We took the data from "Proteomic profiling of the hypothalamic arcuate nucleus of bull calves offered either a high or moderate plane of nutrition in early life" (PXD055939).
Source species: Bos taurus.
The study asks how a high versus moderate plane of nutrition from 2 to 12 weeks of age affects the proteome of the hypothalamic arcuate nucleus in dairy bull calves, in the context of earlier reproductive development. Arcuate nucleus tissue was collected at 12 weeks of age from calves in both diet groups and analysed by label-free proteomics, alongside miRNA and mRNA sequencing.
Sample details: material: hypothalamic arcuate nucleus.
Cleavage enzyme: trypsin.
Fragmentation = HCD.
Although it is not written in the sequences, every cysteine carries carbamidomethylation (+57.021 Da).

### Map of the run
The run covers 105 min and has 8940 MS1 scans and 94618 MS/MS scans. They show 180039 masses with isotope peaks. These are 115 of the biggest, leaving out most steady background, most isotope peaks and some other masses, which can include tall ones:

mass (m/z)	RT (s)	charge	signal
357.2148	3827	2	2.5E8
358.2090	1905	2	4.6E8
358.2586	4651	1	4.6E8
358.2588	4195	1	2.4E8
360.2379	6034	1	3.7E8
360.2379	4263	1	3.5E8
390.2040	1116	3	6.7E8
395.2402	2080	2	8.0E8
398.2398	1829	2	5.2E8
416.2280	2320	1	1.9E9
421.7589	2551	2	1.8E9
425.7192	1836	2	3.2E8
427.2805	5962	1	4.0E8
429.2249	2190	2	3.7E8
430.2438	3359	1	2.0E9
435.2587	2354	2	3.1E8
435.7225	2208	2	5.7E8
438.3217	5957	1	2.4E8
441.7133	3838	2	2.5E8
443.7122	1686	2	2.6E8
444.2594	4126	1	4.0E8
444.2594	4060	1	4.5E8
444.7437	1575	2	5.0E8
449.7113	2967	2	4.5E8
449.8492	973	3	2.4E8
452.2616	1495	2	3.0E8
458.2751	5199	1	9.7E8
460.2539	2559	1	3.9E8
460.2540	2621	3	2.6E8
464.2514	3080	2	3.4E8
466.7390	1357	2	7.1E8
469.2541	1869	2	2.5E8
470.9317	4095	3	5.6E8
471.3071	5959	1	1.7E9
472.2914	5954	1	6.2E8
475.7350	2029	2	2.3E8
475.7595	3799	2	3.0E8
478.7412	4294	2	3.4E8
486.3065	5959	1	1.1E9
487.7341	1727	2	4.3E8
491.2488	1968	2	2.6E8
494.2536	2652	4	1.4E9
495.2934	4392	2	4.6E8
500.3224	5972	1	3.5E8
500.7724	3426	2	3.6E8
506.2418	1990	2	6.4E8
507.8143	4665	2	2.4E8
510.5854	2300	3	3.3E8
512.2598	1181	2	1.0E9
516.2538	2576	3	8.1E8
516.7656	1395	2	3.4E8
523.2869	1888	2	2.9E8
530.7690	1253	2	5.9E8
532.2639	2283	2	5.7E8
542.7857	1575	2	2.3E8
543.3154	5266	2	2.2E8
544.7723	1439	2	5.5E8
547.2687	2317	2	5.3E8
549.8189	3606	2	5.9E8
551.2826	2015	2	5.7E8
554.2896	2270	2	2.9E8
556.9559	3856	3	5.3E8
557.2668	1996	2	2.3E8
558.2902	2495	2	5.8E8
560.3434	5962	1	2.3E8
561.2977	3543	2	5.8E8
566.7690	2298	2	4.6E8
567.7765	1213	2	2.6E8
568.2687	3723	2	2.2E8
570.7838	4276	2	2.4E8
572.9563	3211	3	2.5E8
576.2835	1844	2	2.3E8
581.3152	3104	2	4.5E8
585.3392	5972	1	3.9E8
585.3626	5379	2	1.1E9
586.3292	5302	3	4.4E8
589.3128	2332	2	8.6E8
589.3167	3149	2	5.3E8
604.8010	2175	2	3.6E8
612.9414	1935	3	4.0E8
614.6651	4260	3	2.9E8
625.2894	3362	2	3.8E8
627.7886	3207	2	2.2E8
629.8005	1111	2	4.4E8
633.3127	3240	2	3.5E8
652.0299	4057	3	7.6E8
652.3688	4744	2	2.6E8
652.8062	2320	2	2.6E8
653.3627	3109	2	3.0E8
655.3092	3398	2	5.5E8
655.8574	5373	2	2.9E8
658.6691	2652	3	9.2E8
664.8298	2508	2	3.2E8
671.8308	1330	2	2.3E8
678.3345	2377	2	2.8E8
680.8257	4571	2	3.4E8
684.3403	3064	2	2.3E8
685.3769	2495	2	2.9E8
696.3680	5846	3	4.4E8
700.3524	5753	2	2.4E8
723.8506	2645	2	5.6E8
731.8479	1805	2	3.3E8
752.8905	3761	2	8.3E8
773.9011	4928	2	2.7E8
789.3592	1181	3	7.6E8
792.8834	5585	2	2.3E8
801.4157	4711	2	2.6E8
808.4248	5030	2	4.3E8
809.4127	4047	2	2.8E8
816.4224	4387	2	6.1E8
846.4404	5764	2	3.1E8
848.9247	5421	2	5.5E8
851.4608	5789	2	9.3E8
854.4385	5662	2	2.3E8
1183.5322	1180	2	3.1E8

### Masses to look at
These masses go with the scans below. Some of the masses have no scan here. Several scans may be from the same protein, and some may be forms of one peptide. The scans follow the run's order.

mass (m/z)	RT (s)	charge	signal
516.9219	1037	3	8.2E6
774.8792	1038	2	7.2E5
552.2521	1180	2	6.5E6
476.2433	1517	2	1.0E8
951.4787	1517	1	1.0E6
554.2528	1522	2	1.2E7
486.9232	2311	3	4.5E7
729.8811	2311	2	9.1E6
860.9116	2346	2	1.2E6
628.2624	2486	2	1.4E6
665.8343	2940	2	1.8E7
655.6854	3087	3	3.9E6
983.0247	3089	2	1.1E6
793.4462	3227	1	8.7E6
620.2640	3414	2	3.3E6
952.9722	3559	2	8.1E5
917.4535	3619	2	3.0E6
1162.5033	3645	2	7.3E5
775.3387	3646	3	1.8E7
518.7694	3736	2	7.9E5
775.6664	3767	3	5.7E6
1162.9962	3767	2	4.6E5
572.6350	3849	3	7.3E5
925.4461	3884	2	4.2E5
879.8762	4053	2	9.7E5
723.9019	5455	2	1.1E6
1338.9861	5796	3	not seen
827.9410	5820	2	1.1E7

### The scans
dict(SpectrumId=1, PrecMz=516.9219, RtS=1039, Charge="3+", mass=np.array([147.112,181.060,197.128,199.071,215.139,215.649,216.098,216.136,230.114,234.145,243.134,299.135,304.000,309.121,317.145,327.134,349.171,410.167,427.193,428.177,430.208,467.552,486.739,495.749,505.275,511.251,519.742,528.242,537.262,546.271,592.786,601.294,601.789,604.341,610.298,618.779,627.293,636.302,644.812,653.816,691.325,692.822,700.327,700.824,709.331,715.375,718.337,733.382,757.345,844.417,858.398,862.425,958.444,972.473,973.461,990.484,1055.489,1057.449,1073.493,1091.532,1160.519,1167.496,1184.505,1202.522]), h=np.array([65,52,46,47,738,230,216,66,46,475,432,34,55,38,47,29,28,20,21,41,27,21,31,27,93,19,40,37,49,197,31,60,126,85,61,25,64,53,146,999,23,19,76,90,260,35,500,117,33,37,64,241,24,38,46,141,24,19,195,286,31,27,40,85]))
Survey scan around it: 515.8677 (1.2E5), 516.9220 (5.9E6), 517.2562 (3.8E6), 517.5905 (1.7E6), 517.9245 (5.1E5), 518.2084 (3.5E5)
Putative IDs: {"IESQTQEEVRDSK": "99%"}
From: Secretogranin-2 (SCG2, P20616)
Fragment assignments: y1 147.112, y2 234.145, y3 349.171, y4 505.275, y5 604.341, y6 733.382, y7 862.425, y8 990.484, y8(2+) 495.749, y9 1091.532, y9(2+) 546.271, y10(2+) 610.298, y11(2+) 653.816, y12(2+) 718.337, b2 243.134, y2-18 216.136, y6-18 715.375, y7-18 844.417, y8-18 972.473, y8-17 973.461, y8-18(2+) 486.739, y9-18(2+) 537.262, y10-18(2+) 601.294, y10-17(2+) 601.789, y11-18(2+) 644.812, y12-18(2+) 709.331, b12-18(2+) 692.822, a2 215.139, parent-17(3+) 511.251, internal-SQ 216.098, internal-QT 230.114, internal-SQT-18 299.135, internal-SQT 317.145

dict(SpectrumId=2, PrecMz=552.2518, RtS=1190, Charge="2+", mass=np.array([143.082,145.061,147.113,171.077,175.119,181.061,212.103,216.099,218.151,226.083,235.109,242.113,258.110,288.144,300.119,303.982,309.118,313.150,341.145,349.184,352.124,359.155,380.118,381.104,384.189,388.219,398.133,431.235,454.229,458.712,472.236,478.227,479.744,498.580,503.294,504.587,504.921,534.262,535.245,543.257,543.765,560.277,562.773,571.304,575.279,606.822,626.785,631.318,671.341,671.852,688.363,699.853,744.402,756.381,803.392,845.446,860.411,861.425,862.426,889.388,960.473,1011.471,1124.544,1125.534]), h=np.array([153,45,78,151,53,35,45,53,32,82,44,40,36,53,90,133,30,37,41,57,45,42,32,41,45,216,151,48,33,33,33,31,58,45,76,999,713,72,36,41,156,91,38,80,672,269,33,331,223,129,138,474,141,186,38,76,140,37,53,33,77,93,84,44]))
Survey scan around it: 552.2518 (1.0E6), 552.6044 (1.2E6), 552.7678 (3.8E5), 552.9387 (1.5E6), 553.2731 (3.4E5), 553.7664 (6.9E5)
Putative IDs: {"ENGDLPESSR": "99%"}
From: Secretogranin-2 (SCG2, P20616)
Fragment assignments: y1 175.119, y3 349.184, y4 478.227, y5 575.279, y5(2+) 288.144, y6 688.363, y7 803.392, y8 860.411, y6-17 671.341, b2-18 226.083, b4-18 398.133, a2 216.099
Apparently also in the isolation window: AADTLAEQQR/2 at m/z 551.78, with b2 143.082, b3 258.110, b4 359.155, y3 431.235, y4 560.277, y5 631.318, y6 744.402, y7 845.446, y8 960.473

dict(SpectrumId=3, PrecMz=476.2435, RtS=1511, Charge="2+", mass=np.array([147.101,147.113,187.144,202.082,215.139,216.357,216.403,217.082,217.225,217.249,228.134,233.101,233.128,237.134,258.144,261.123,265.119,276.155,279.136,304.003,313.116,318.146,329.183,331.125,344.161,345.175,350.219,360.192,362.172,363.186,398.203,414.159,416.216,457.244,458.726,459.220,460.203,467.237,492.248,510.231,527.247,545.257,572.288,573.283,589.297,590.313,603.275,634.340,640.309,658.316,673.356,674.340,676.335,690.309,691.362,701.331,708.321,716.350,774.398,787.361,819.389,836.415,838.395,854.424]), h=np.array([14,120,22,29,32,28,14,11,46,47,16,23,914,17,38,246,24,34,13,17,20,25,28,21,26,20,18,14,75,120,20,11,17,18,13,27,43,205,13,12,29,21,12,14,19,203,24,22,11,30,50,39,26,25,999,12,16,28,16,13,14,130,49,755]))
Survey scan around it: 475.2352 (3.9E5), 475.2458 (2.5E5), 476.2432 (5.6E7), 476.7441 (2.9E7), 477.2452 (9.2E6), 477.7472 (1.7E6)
Putative IDs: {"PYTLNSEK": "99%"}
From: Secretogranin-2 (SCG2, P20616)
Fragment assignments: y1 147.113, y2 276.155, y3 363.186, y5 590.313, y6 691.362, y7 854.424, b2 261.123, b3 362.172, b5 589.297, b6 676.335, y2-18 258.144, y3-18 345.175, y4-18 459.220, y4-17 460.203, y5-17 573.283, y6-18 673.356, y6-17 674.340, y7-18 836.415, b3-18 344.161, b4-18 457.244, b6-18 658.316, b7-18 787.361, a2 233.128, parent-18(2+) 467.237, internal-TL-28 187.144, internal-NS 202.082, internal-TL 215.139, internal-SE 217.082, internal-LN 228.134, internal-YT 265.119, internal-NSE-18 313.116, internal-TLN 329.183, internal-NSE 331.125, internal-TLNS 416.216, internal-YTLN 492.248

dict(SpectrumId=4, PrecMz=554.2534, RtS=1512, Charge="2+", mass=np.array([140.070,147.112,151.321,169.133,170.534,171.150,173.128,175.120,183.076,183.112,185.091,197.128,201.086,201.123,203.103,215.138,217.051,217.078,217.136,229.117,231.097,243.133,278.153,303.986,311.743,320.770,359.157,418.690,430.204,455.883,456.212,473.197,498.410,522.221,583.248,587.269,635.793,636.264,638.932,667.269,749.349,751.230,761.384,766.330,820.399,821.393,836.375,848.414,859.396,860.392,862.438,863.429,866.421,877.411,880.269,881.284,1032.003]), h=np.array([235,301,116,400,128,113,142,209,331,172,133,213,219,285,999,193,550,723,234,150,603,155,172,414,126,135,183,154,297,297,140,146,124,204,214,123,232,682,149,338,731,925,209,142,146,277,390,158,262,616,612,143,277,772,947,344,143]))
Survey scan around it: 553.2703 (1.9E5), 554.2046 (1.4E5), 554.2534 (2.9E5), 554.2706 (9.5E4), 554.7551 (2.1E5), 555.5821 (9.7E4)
Putative IDs: {"TEQINDEMK": "99%"}
From: Secretogranin-2 (SCG2, P20616)
Fragment assignments: y1 147.112, y2 278.153, y4 522.221, y5 636.264, y6 749.349, y7 877.411, b2 231.097, b3 359.157, y7-18 859.396, y7-18(2+) 430.204, a2 203.103

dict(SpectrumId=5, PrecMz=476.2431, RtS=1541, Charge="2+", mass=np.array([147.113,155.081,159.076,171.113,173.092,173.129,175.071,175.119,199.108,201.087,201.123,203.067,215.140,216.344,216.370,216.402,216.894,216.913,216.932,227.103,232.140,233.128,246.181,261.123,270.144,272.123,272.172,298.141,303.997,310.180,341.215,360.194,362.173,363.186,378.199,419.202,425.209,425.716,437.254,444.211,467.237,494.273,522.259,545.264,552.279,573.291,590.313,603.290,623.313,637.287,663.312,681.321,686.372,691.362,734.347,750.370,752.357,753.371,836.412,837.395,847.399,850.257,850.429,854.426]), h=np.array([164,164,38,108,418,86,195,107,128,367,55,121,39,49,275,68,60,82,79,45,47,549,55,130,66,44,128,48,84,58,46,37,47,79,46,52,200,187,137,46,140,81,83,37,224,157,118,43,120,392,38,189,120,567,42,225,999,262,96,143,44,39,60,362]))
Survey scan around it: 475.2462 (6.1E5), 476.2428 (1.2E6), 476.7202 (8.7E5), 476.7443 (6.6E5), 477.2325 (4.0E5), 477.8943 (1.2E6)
Same precursor as scan 3. Shared peaks include that scan's b2, b3, y1, y3, y5, y6 and y7.
Putative IDs: {"PYTLNSEK": "95%"}
From: Secretogranin-2 (SCG2, P20616)
Fragment assignments: y1 147.113, y3 363.186, y5 590.313, y6 691.362, y7 854.426, b2 261.123, b3 362.173, y5-17 573.291, y7-18 836.412, y7-17 837.395, y7-17(2+) 419.202, a2 233.128, parent-18(2+) 467.237, internal-YTL-18 360.194, internal-YTL 378.199, internal-LNSE 444.211

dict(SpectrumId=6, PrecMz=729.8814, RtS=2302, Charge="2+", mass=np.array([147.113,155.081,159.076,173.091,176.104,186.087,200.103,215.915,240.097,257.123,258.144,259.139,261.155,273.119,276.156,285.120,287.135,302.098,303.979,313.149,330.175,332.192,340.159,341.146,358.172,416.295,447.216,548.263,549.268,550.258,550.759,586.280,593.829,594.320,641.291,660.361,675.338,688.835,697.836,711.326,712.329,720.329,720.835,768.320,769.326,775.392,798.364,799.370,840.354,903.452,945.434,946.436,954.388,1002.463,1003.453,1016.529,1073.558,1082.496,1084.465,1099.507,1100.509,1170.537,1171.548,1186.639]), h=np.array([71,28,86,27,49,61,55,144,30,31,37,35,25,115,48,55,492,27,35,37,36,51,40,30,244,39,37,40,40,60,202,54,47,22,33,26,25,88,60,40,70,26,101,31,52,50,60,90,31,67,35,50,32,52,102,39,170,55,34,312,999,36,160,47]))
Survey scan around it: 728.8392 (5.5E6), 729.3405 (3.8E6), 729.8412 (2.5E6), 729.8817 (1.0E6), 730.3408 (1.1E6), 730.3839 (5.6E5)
Putative IDs: {"SGQLGLQDEDLRK": "90%"}
From: Secretogranin-2 (SCG2, P20616)
Fragment assignments: y1 147.113, y3 416.295, y5 660.361, y6 775.392, y7 903.452, y8 1016.529, y9 1073.558, y10 1186.639, y10(2+) 593.829, b3 273.119

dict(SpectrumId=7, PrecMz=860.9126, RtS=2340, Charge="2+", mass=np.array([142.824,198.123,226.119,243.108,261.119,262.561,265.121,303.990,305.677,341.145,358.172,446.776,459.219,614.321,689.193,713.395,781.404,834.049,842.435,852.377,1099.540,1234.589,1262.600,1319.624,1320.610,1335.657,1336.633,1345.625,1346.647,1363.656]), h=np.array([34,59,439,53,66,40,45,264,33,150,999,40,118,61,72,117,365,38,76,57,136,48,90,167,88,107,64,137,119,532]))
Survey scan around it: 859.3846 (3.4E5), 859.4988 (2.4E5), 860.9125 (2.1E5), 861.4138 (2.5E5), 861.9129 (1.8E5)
Putative IDs: {"RTNEIVEEQYTPQN": "99%"}
From: Secretogranin-2 (SCG2, P20616)
Fragment assignments: y2 261.119, y3 358.172, y4 459.219, b5 614.321, b6 713.395, b7 842.435, b9 1099.540, b10 1262.600, b11 1363.656, y2-18 243.108, y3-17 341.145, b11-18 1345.625, a11 1335.657, internal-PQ-28 198.123, internal-PQ 226.119, internal-YT 265.121

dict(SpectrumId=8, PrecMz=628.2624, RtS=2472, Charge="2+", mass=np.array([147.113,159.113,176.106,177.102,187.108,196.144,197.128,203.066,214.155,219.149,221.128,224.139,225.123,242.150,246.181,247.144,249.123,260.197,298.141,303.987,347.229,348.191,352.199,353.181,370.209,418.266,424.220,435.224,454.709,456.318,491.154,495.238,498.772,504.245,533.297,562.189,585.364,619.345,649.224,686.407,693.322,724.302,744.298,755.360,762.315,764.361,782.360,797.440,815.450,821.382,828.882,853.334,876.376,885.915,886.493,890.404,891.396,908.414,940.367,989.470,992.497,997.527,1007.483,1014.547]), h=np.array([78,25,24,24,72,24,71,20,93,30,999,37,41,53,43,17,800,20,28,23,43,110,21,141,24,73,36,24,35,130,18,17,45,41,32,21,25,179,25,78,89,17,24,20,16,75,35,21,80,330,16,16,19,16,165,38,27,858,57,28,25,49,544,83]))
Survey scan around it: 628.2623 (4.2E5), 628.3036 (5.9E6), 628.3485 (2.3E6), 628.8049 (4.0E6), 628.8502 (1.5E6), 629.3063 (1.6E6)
Putative IDs: {"DSLSEDEWM[Oxidation]K": "90%"}
From: Secretogranin-2 (SCG2, P20616)
Fragment assignments: y1 147.113, y5 724.302, y6 853.334, y7 940.367, b2 203.066, y7-64 876.376, b3-18 298.141
Apparently also in the isolation window: TFVSGACDASIK/2 at m/z 628.30, with b2 249.123, y2 260.197, y3 347.229, b3 348.191, y4 418.266, b4 435.224, y6 693.322, y7 764.361, y8 821.382, y9 908.414, y10 1007.483

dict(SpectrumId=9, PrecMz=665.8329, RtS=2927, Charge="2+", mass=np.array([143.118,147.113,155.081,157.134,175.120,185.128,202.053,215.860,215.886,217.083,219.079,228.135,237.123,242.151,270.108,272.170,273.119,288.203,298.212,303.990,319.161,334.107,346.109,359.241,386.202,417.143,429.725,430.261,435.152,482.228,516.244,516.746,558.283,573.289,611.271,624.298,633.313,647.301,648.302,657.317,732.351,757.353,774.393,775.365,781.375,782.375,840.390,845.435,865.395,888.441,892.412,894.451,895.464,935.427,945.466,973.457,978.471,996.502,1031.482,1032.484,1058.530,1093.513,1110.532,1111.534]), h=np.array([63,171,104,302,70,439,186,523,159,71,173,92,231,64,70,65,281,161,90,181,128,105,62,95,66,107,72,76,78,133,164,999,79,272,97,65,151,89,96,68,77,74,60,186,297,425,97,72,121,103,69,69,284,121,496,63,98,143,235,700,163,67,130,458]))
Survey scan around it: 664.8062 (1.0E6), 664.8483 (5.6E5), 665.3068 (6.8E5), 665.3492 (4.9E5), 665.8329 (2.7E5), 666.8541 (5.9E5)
Relative to scan 6, the neutral mass is about 128.10 Da lighter. Recurring here: that scan's b3. Moved by the same mass: scan 6's y3 to 288.203 (y2 here), y6 to 647.301 (y5 here), y7 to 775.365 (y6 here), y8 to 888.441 (y7 here), y9 to 945.466 (y8 here).
Putative IDs: {"SGQLGLQDEDLR": "99%"}
From: Secretogranin-2 (SCG2, P20616)
Fragment assignments: y1 175.120, y2 288.203, y5 647.301, y6 775.365, y7 888.441, y8 945.466, b3 273.119, b4 386.202, y6-18 757.353, b8-18 781.375, b8-17 782.375, parent-17(2+) 657.317
Apparently also in the isolation window: AM[Oxidation]DTLGIEYGDK/2 at m/z 664.81, with y1 147.113, b2 219.079, y3 319.161, b3 334.107, b4 435.152, y4 482.228, y5 611.271, y10 1110.532

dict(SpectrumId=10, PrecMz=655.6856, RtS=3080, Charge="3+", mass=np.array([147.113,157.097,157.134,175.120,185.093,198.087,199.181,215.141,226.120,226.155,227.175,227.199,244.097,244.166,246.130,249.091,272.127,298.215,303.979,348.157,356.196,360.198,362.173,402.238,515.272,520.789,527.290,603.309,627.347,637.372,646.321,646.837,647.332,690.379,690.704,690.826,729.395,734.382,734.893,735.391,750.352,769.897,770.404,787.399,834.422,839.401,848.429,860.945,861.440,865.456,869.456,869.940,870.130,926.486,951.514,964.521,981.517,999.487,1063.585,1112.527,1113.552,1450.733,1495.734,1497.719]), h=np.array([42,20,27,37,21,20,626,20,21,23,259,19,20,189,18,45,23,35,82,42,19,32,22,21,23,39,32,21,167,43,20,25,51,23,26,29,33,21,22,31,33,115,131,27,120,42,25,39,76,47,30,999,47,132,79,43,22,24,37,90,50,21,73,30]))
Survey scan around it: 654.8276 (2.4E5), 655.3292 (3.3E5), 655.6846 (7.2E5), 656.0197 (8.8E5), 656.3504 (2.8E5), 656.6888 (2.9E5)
Putative IDs: {"IIAEALRQAENEPQSAPK": "99%"}
From: Secretogranin-2 (SCG2, P20616)
Fragment assignments: y1 147.113, y2 244.166, y4 402.238, y6 627.347, y13(2+) 734.382, y14(2+) 769.897, y15(2+) 834.422, y16(2+) 869.940, y17(2+) 926.486, b2 227.175, b3 298.215, b16(2+) 861.440, y2-18 226.155, y13-17 1450.733, a2 199.181, internal-PQ 226.120, internal-AEA 272.127, y14(2+) iso1 770.404

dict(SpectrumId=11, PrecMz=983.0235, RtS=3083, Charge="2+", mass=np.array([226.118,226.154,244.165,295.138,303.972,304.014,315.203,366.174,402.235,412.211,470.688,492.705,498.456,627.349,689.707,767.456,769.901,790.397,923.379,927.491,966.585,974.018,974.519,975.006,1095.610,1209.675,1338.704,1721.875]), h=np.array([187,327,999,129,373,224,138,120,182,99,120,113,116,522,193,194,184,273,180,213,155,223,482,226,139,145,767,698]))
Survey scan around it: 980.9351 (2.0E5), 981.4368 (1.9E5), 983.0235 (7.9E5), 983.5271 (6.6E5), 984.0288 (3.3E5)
The same neutral mass as scan 10, in a different charge state and at about the same time. The peaks in common include that scan's y2, y4, y6 and y14(2+).
Putative IDs: {"IIAEALRQAENEPQSAPK": "90%"}
From: Secretogranin-2 (SCG2, P20616)
Fragment assignments: y2 244.165, y3 315.203, y4 402.235, y6 627.349, y14(2+) 769.901, b9 966.585, b10 1095.610, b11 1209.675, b12 1338.704, b16 1721.875, y2-18 226.154, parent-18(2+) 974.018, parent-17(2+) 974.519, internal-PQ 226.118

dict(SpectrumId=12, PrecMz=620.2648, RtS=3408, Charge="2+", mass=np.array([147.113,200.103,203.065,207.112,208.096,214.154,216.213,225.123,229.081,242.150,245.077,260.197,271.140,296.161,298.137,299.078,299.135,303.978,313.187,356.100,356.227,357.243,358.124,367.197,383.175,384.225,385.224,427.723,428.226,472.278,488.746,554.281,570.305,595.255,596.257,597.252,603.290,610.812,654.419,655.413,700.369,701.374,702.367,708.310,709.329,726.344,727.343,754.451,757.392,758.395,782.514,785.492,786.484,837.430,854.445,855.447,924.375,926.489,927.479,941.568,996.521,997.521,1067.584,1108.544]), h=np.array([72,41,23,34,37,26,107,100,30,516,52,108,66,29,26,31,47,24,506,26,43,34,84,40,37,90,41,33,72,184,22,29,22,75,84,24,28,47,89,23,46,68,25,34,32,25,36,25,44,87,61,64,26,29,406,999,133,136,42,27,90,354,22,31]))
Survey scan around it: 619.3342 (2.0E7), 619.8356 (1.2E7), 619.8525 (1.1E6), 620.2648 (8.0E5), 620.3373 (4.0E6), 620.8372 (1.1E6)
Compared with scan 8, the neutral mass is about 16.00 Da lighter. The peaks in common include scan 8's b2 and y1. Moved by the same mass: that scan's y5 to 708.310, y7 to 924.375.
Putative IDs: {"DSLSEDEWMK": "90%"}
From: Secretogranin-2 (SCG2, P20616)
Fragment assignments: y1 147.113, y5 708.310, y7 924.375, b2 203.065, b3-18 298.137
Apparently also in the isolation window: LQAAPGPMPDLK/2 at m/z 619.33, with b2 242.150, y2 260.197, b3 313.187, b4 384.225, y4 472.278, y6 700.369, y7 757.392, y8 854.445, y10 996.521

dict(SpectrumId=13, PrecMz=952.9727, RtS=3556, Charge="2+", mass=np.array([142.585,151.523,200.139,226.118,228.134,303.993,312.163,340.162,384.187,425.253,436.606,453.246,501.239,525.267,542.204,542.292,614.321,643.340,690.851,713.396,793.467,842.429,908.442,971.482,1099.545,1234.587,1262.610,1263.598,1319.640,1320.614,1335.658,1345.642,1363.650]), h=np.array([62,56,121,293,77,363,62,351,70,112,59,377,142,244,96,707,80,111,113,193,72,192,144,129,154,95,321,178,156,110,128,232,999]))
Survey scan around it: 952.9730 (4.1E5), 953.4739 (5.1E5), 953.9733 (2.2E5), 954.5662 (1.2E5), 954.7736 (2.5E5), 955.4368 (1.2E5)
Relative to scan 7, this peptide measures about 184.12 Da heavier. Recurring here: that scan's b5, b6, b7, b9, b10 and b11. Moved by the same mass: scan 7's y3 to 542.292 (y5 here), y4 to 643.340 (y6 here).
Putative IDs: {"RTNEIVEEQYTPQNLA": "99%"}
From: Secretogranin-2 (SCG2, P20616)
Fragment assignments: y5 542.292, y6 643.340, b4 501.239, b5 614.321, b6 713.396, b7 842.429, b8 971.482, b9 1099.545, b10 1262.610, b11 1363.650, b15(2+) 908.442, y5-17 525.267, b11-18 1345.642, a11 1335.658, internal-NL-28 200.139, internal-PQ 226.118, internal-NL 228.134, internal-PQN 340.162, internal-PQNL 453.246

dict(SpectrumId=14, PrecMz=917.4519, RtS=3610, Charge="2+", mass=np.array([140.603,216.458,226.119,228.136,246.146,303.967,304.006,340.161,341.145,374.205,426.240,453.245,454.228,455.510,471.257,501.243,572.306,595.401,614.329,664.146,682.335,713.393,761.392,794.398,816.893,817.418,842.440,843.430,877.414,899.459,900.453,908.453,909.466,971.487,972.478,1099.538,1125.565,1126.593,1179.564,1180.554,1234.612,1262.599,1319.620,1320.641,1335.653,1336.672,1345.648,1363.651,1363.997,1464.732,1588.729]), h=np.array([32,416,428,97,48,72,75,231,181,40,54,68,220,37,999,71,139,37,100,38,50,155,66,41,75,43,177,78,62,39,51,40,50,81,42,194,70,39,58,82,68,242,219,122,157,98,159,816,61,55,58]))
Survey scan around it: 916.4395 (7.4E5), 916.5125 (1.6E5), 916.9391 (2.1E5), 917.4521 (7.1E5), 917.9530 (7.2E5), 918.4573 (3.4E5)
Compared with scan 13, this peptide measures about 71.04 Da lighter. The peaks in common include that scan's b4, b5, b6, b7, b8, b9, b10 and b11. Shifted by that mass: scan 13's y5 to 471.257 (y4 here), y6 to 572.306 (y5 here).
Putative IDs: {"RTNEIVEEQYTPQNL": "99%"}
From: Secretogranin-2 (SCG2, P20616)
Fragment assignments: y2 246.146, y3 374.205, y4 471.257, y5 572.306, b4 501.243, b5 614.329, b6 713.393, b7 842.440, b8 971.487, b9 1099.538, b10 1262.599, b11 1363.651, b11(2+) 682.335, y2-18 228.136, y4-18 453.245, y4-17 454.228, b11-18 1345.648, a10 1234.612, a11 1335.653, parent-18(2+) 908.453, internal-PQ 226.119, internal-PQN 340.161

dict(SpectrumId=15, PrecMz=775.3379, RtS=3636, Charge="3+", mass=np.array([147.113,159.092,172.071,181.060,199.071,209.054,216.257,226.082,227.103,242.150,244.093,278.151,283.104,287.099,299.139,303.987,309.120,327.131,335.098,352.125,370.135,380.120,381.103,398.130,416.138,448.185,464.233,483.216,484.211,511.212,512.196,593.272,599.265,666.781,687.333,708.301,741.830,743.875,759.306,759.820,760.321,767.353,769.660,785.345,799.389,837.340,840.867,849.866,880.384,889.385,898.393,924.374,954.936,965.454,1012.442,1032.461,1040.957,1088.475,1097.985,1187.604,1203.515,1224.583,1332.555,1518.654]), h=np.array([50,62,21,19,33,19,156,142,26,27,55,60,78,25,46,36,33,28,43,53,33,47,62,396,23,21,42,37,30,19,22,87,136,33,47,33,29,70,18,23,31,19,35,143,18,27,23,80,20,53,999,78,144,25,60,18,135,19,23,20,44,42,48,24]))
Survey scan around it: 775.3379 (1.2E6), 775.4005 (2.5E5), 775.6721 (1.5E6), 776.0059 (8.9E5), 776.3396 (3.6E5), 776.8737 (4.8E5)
Against scan 12, the neutral mass is about 1084.48 Da heavier. The peaks in common include scan 12's y1, y5 and y7.
Putative IDs: {"ENGDLPESSRDSLSEDEWMK": "99%"}
From: Secretogranin-2 (SCG2, P20616)
Fragment assignments: y1 147.113, y2 278.151, y3 464.233, y4 593.272, y5 708.301, y6 837.340, y7 924.374, y12(2+) 741.830, y13(2+) 785.345, y14(2+) 849.866, y15(2+) 898.393, y16(2+) 954.936, y17(2+) 1012.442, y18(2+) 1040.957, y19(2+) 1097.985, b2 244.093, b4 416.138, y14-18(2+) 840.867, y15-18(2+) 889.385, b2-18 226.082, b3-18 283.104, b4-18 398.130, b5-18 511.212, b5-17 512.196, parent-17(3+) 769.660, internal-NG 172.071, internal-PE 227.103, internal-NGD 287.099, immonium W 159.092

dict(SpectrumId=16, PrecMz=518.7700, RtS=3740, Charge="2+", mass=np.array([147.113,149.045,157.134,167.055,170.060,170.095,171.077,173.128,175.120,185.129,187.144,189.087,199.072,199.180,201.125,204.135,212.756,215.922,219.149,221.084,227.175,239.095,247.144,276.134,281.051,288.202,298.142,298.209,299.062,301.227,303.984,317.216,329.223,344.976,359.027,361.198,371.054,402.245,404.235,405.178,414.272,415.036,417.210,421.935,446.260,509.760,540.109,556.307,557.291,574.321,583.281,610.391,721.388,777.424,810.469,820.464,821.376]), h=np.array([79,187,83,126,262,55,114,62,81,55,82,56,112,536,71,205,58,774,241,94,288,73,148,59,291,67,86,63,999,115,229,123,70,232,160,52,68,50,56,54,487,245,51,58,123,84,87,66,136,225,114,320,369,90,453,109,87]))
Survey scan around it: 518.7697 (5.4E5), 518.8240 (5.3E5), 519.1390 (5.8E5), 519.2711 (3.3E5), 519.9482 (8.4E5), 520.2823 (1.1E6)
Putative IDs: {"ESVFQELGK": "99%"}
From: Secretogranin-2 (SCG2, P20616)
Fragment assignments: y1 147.113, y2 204.135, y3 317.216, y4 446.260, y5 574.321, y6 721.388, y6(2+) 361.198, y7 820.464, y5-18 556.307, y5-17 557.291, b2-18 199.072, b3-18 298.142, a2 189.087, parent-18(2+) 509.760

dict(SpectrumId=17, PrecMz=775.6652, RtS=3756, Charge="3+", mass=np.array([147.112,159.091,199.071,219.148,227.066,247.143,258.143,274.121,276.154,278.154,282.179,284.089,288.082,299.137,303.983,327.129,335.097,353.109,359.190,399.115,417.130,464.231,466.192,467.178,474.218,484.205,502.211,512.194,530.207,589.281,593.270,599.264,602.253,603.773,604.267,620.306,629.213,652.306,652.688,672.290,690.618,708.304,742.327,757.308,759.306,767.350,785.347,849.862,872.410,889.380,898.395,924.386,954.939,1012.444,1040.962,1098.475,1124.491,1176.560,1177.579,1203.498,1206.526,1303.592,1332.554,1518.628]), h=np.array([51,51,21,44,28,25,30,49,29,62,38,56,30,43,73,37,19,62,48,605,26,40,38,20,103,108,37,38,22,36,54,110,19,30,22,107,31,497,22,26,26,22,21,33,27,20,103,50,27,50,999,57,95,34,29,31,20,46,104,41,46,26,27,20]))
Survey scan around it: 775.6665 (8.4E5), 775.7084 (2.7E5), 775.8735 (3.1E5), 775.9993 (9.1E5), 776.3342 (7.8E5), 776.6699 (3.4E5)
Relative to scan 15, this peptide measures about 0.98 Da heavier. The peaks in common include scan 15's y5, y7, y13(2+), y14(2+), y15(2+), y16(2+), y17(2+) and y18(2+). Shifted by that mass, divided by the ion's charge: that scan's b4 to 417.130, y19(2+) to 1098.475.
Putative IDs: {"EN[Deamidated]GDLPESSRDSLSEDEWMK": "98%"}
From: Secretogranin-2 (SCG2, P20616)
Fragment assignments: y1 147.112, y2 278.154, y3 464.231, y4 593.270, y5 708.304, y7 924.386, y9 1124.491, y13(2+) 785.347, y14(2+) 849.862, y15(2+) 898.395, y16(2+) 954.939, y17(2+) 1012.444, y18(2+) 1040.962, y19(2+) 1098.475, b4 417.130, b5 530.207, y15-18(2+) 889.380, b2-18 227.066, b3-18 284.089, b4-18 399.115, b5-18 512.194, a5 502.211, internal-N[Deamidated]GD 288.082, immonium W 159.091

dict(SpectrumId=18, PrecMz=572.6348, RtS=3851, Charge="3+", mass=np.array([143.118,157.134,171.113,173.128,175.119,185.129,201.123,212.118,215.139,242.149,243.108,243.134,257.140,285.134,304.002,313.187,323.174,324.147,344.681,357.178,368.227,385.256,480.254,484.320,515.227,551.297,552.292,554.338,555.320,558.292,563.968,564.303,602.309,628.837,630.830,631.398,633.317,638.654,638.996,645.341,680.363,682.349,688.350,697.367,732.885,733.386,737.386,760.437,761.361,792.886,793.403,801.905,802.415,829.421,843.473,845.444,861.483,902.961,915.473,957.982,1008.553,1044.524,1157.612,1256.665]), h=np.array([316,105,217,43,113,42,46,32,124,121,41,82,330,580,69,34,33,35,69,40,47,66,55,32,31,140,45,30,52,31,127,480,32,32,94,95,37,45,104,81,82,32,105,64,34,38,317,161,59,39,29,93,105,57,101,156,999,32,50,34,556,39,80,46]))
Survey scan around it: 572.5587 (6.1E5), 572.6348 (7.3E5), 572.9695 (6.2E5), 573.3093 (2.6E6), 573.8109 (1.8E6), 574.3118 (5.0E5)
Putative IDs: {"LENVQRFPSPEMIR": "99%"}
From: Secretogranin-2 (SCG2, P20616)
Fragment assignments: y1 175.119, y5 645.341, y5(2+) 323.174, y7 829.421, y10(2+) 630.830, y11(2+) 680.363, y12(2+) 737.386, y13(2+) 801.905, b2 243.134, b3 357.178, y9-17(2+) 558.292, a2 215.139
Apparently also in the isolation window: HFTEFVPLR/2 at m/z 573.31, with b2 285.134, y3 385.256, b4 515.227, y5 631.398, y6 760.437, b6 761.361, y7 861.483, y8 1008.553

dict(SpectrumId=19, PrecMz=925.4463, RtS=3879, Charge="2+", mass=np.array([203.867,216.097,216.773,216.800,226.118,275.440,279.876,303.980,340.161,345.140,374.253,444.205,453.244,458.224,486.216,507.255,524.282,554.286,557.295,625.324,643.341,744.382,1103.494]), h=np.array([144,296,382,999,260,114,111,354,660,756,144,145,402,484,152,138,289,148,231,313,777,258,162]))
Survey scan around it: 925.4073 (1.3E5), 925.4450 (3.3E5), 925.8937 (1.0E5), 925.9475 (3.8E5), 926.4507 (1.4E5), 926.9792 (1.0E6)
Putative IDs: {"TNEIVEEQYTPQNLAT": "90%"}
From: Secretogranin-2 (SCG2, P20616)
Fragment assignments: y6 643.341, y7 744.382, b2 216.097, b3 345.140, b4 458.224, b5 557.295, y6-18 625.324, internal-PQ 226.118, internal-PQN 340.161, internal-PQNL 453.244, internal-VEEQ 486.216, internal-PQNLA 524.282

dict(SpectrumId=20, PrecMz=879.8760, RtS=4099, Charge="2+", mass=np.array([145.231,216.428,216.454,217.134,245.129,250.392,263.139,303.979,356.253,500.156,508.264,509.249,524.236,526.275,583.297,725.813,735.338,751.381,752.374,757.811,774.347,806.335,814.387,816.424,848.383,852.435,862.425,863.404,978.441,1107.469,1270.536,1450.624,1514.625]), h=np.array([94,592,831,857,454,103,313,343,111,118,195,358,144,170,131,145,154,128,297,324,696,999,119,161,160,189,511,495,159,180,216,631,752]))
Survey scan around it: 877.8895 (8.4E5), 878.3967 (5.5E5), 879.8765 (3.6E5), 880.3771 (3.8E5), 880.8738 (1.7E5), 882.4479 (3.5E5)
Putative IDs: {"FPPM[Oxidation]YEENSRDNPF": "80%", "FPP[Oxidation]MYEENSRDNPF": "20%"}
The doubt is over which residue is modified.
From: Secretogranin-2 (SCG2, P20616)
Fragment assignments under the best match: y2 263.139, y6 735.338, y8 978.441, y9 1107.469, y10 1270.536, y12 1514.625, y12(2+) 757.811, y13(2+) 806.335, b2 245.129, y12-64 1450.624, y12-64(2+) 725.813, a2 217.134

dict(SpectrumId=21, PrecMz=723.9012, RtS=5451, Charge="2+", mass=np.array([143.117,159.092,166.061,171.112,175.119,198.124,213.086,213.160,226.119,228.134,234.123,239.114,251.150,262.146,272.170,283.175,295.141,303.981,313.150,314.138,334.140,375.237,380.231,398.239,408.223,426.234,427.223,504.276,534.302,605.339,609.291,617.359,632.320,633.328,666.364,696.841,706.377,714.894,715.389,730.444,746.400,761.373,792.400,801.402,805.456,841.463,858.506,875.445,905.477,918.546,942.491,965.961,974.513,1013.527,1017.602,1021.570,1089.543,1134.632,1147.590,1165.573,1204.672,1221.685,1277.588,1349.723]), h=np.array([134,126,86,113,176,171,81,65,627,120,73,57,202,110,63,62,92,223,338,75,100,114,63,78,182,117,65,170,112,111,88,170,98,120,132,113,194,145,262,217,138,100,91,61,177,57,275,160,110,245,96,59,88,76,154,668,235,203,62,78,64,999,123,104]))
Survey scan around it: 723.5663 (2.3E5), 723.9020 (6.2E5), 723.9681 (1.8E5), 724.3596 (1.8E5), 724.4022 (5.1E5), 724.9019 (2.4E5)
Putative IDs: {"PQSIYQLIEISR": "99%"}
From: Secretogranin-2 (SCG2, P20616)
Fragment assignments: y1 175.119, y2 262.146, y3 375.237, y4 504.276, y5 617.359, y6 730.444, y7 858.506, y8 1021.570, y9 1134.632, y10 1221.685, y11 1349.723, b2 226.119, b3 313.150, b4 426.234, y7-17 841.463, y10-17 1204.672, y11-18(2+) 666.364, b3-18 295.141, b4-18 408.223, a2 198.124, a4 398.239, parent-18(2+) 714.894, parent-17(2+) 715.389

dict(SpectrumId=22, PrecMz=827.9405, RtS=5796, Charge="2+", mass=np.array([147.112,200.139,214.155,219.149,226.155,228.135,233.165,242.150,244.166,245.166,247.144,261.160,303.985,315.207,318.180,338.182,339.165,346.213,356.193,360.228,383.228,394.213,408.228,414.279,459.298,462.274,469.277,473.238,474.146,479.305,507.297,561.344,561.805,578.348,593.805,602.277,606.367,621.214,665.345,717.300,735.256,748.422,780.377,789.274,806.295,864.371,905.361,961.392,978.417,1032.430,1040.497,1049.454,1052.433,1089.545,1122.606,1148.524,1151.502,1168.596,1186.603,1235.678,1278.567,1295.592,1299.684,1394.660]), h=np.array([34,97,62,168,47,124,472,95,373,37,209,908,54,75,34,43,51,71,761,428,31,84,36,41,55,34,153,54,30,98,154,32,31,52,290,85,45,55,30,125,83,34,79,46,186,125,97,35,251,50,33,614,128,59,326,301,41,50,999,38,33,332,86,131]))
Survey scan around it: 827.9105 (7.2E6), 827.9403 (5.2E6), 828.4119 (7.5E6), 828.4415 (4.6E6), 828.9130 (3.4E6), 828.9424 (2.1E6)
Putative IDs: {"NLQIPPEDLIDM[Oxidation]LK": "90%"}
From: Secretogranin-2 (SCG2, P20616)
Fragment assignments: y1 147.112, y6 748.422, y9 1089.545, y10 1186.603, y10(2+) 593.805, y11 1299.684, b2 228.135, b3 356.193, b4 469.277, y10-64 1122.606, y10-18 1168.596, y10-64(2+) 561.805, b3-18 338.182, b3-17 339.165, a2 200.139, internal-PPEDLI 665.345
Apparently also in the isolation window: FLVFVANFDENDPK/2 at m/z 827.91, with y2 244.166, b2 261.160, b3 360.228, y4 473.238, b4 507.297, y5 602.277, b5 606.367, y6 717.300, y7 864.371, y8 978.417, y9 1049.454, y10 1148.524, y11 1295.592, y12 1394.660

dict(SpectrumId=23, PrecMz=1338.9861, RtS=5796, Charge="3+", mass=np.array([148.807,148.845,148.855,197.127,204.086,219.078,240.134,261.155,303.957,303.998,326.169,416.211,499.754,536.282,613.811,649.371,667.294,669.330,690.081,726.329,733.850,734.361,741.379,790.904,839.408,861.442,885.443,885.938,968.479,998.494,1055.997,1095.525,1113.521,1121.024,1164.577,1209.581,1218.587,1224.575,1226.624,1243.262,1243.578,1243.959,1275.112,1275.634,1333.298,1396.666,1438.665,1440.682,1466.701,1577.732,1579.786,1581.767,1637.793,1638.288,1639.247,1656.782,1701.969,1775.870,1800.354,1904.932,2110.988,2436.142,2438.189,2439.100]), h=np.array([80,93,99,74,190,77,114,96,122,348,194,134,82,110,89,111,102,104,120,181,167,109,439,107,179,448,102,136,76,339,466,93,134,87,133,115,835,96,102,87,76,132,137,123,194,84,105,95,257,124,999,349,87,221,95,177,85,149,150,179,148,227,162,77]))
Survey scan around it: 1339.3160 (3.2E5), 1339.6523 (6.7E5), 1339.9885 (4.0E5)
Putative IDs: {"TGEKPVEPEQELEIPVEPEDISEVDLDHPDLFQNK": "99%"}
From: Secretogranin-2 (SCG2, P20616)
Fragment assignments: y2 261.155, y4 536.282, y5 649.371, y7 861.442, y8 998.494, y8(2+) 499.754, y9 1113.521, y10 1226.624, y10(2+) 613.811, y14 1656.782, y15(2+) 885.443, y18 2110.988, y18(2+) 1055.997, y21 2436.142, y21(2+) 1218.587, y22(2+) 1275.112, y28(2+) 1637.793, y31(2+) 1800.354, b4 416.211, b7 741.379, b10 1095.525, b11 1224.575, b12(2+) 669.330, b13 1466.701, b13(2+) 733.850, b14 1579.786, b17 1904.932, b28(2+) 1577.732, y10-17 1209.581, parent-17(3+) 1333.298, internal-PV 197.127, internal-PVE 326.169, internal-PVEPED 667.294, internal-PEQELE 726.329, y15(2+) iso1 885.938, y28(2+) iso1 1638.288

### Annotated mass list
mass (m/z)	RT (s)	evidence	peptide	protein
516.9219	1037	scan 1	IESQTQEEVRDSK	SCG2
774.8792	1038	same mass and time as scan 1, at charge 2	IESQTQEEVRDSK	SCG2
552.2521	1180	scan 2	ENGDLPESSR	SCG2
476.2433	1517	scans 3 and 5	PYTLNSEK	SCG2
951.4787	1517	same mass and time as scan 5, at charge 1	PYTLNSEK	SCG2
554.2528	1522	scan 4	TEQINDEMK	SCG2
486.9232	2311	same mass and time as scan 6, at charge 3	SGQLGLQDEDLRK	SCG2
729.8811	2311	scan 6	SGQLGLQDEDLRK	SCG2
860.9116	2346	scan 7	RTNEIVEEQYTPQN	SCG2
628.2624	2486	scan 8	DSLSEDEWM[Oxidation]K	SCG2
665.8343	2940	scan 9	SGQLGLQDEDLR	SCG2
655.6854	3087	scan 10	IIAEALRQAENEPQSAPK	SCG2
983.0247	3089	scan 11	IIAEALRQAENEPQSAPK	SCG2
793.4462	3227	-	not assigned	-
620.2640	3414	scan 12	DSLSEDEWMK	SCG2
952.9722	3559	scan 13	RTNEIVEEQYTPQNLA	SCG2
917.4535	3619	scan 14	RTNEIVEEQYTPQNL	SCG2
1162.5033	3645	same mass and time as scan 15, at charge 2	ENGDLPESSRDSLSEDEWMK	SCG2
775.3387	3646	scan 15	ENGDLPESSRDSLSEDEWMK	SCG2
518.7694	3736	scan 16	ESVFQELGK	SCG2
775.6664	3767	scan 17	EN[Deamidated]GDLPESSRDSLSEDEWMK	SCG2
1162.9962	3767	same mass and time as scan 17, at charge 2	EN[Deamidated]GDLPESSRDSLSEDEWMK	SCG2
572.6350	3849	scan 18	LENVQRFPSPEMIR	SCG2
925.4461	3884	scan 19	TNEIVEEQYTPQNLAT	SCG2
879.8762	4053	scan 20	FPPM[Oxidation]YEENSRDNPF (site uncertain)	SCG2
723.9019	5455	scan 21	PQSIYQLIEISR	SCG2
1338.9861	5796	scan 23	TGEKPVEPEQELEIPVEPEDISEVDLDHPDLFQNK	SCG2
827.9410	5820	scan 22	NLQIPPEDLIDM[Oxidation]LK	SCG2

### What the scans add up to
- Scans 1, 2, 3, 4, 5, 6, 7, 8, 9, 10, 11, 12, 13, 14, 15, 16, 17, 18, 19, 20, 21, 22 and 23: 19 peptides of Secretogranin-2 (SCG2, P20616). These scans cover residues 44-57, 92-129, 133-140, 165-178, 180-196, 198-206, 256-268, 274-282, 284-296 and 344-404 of its 613 residues.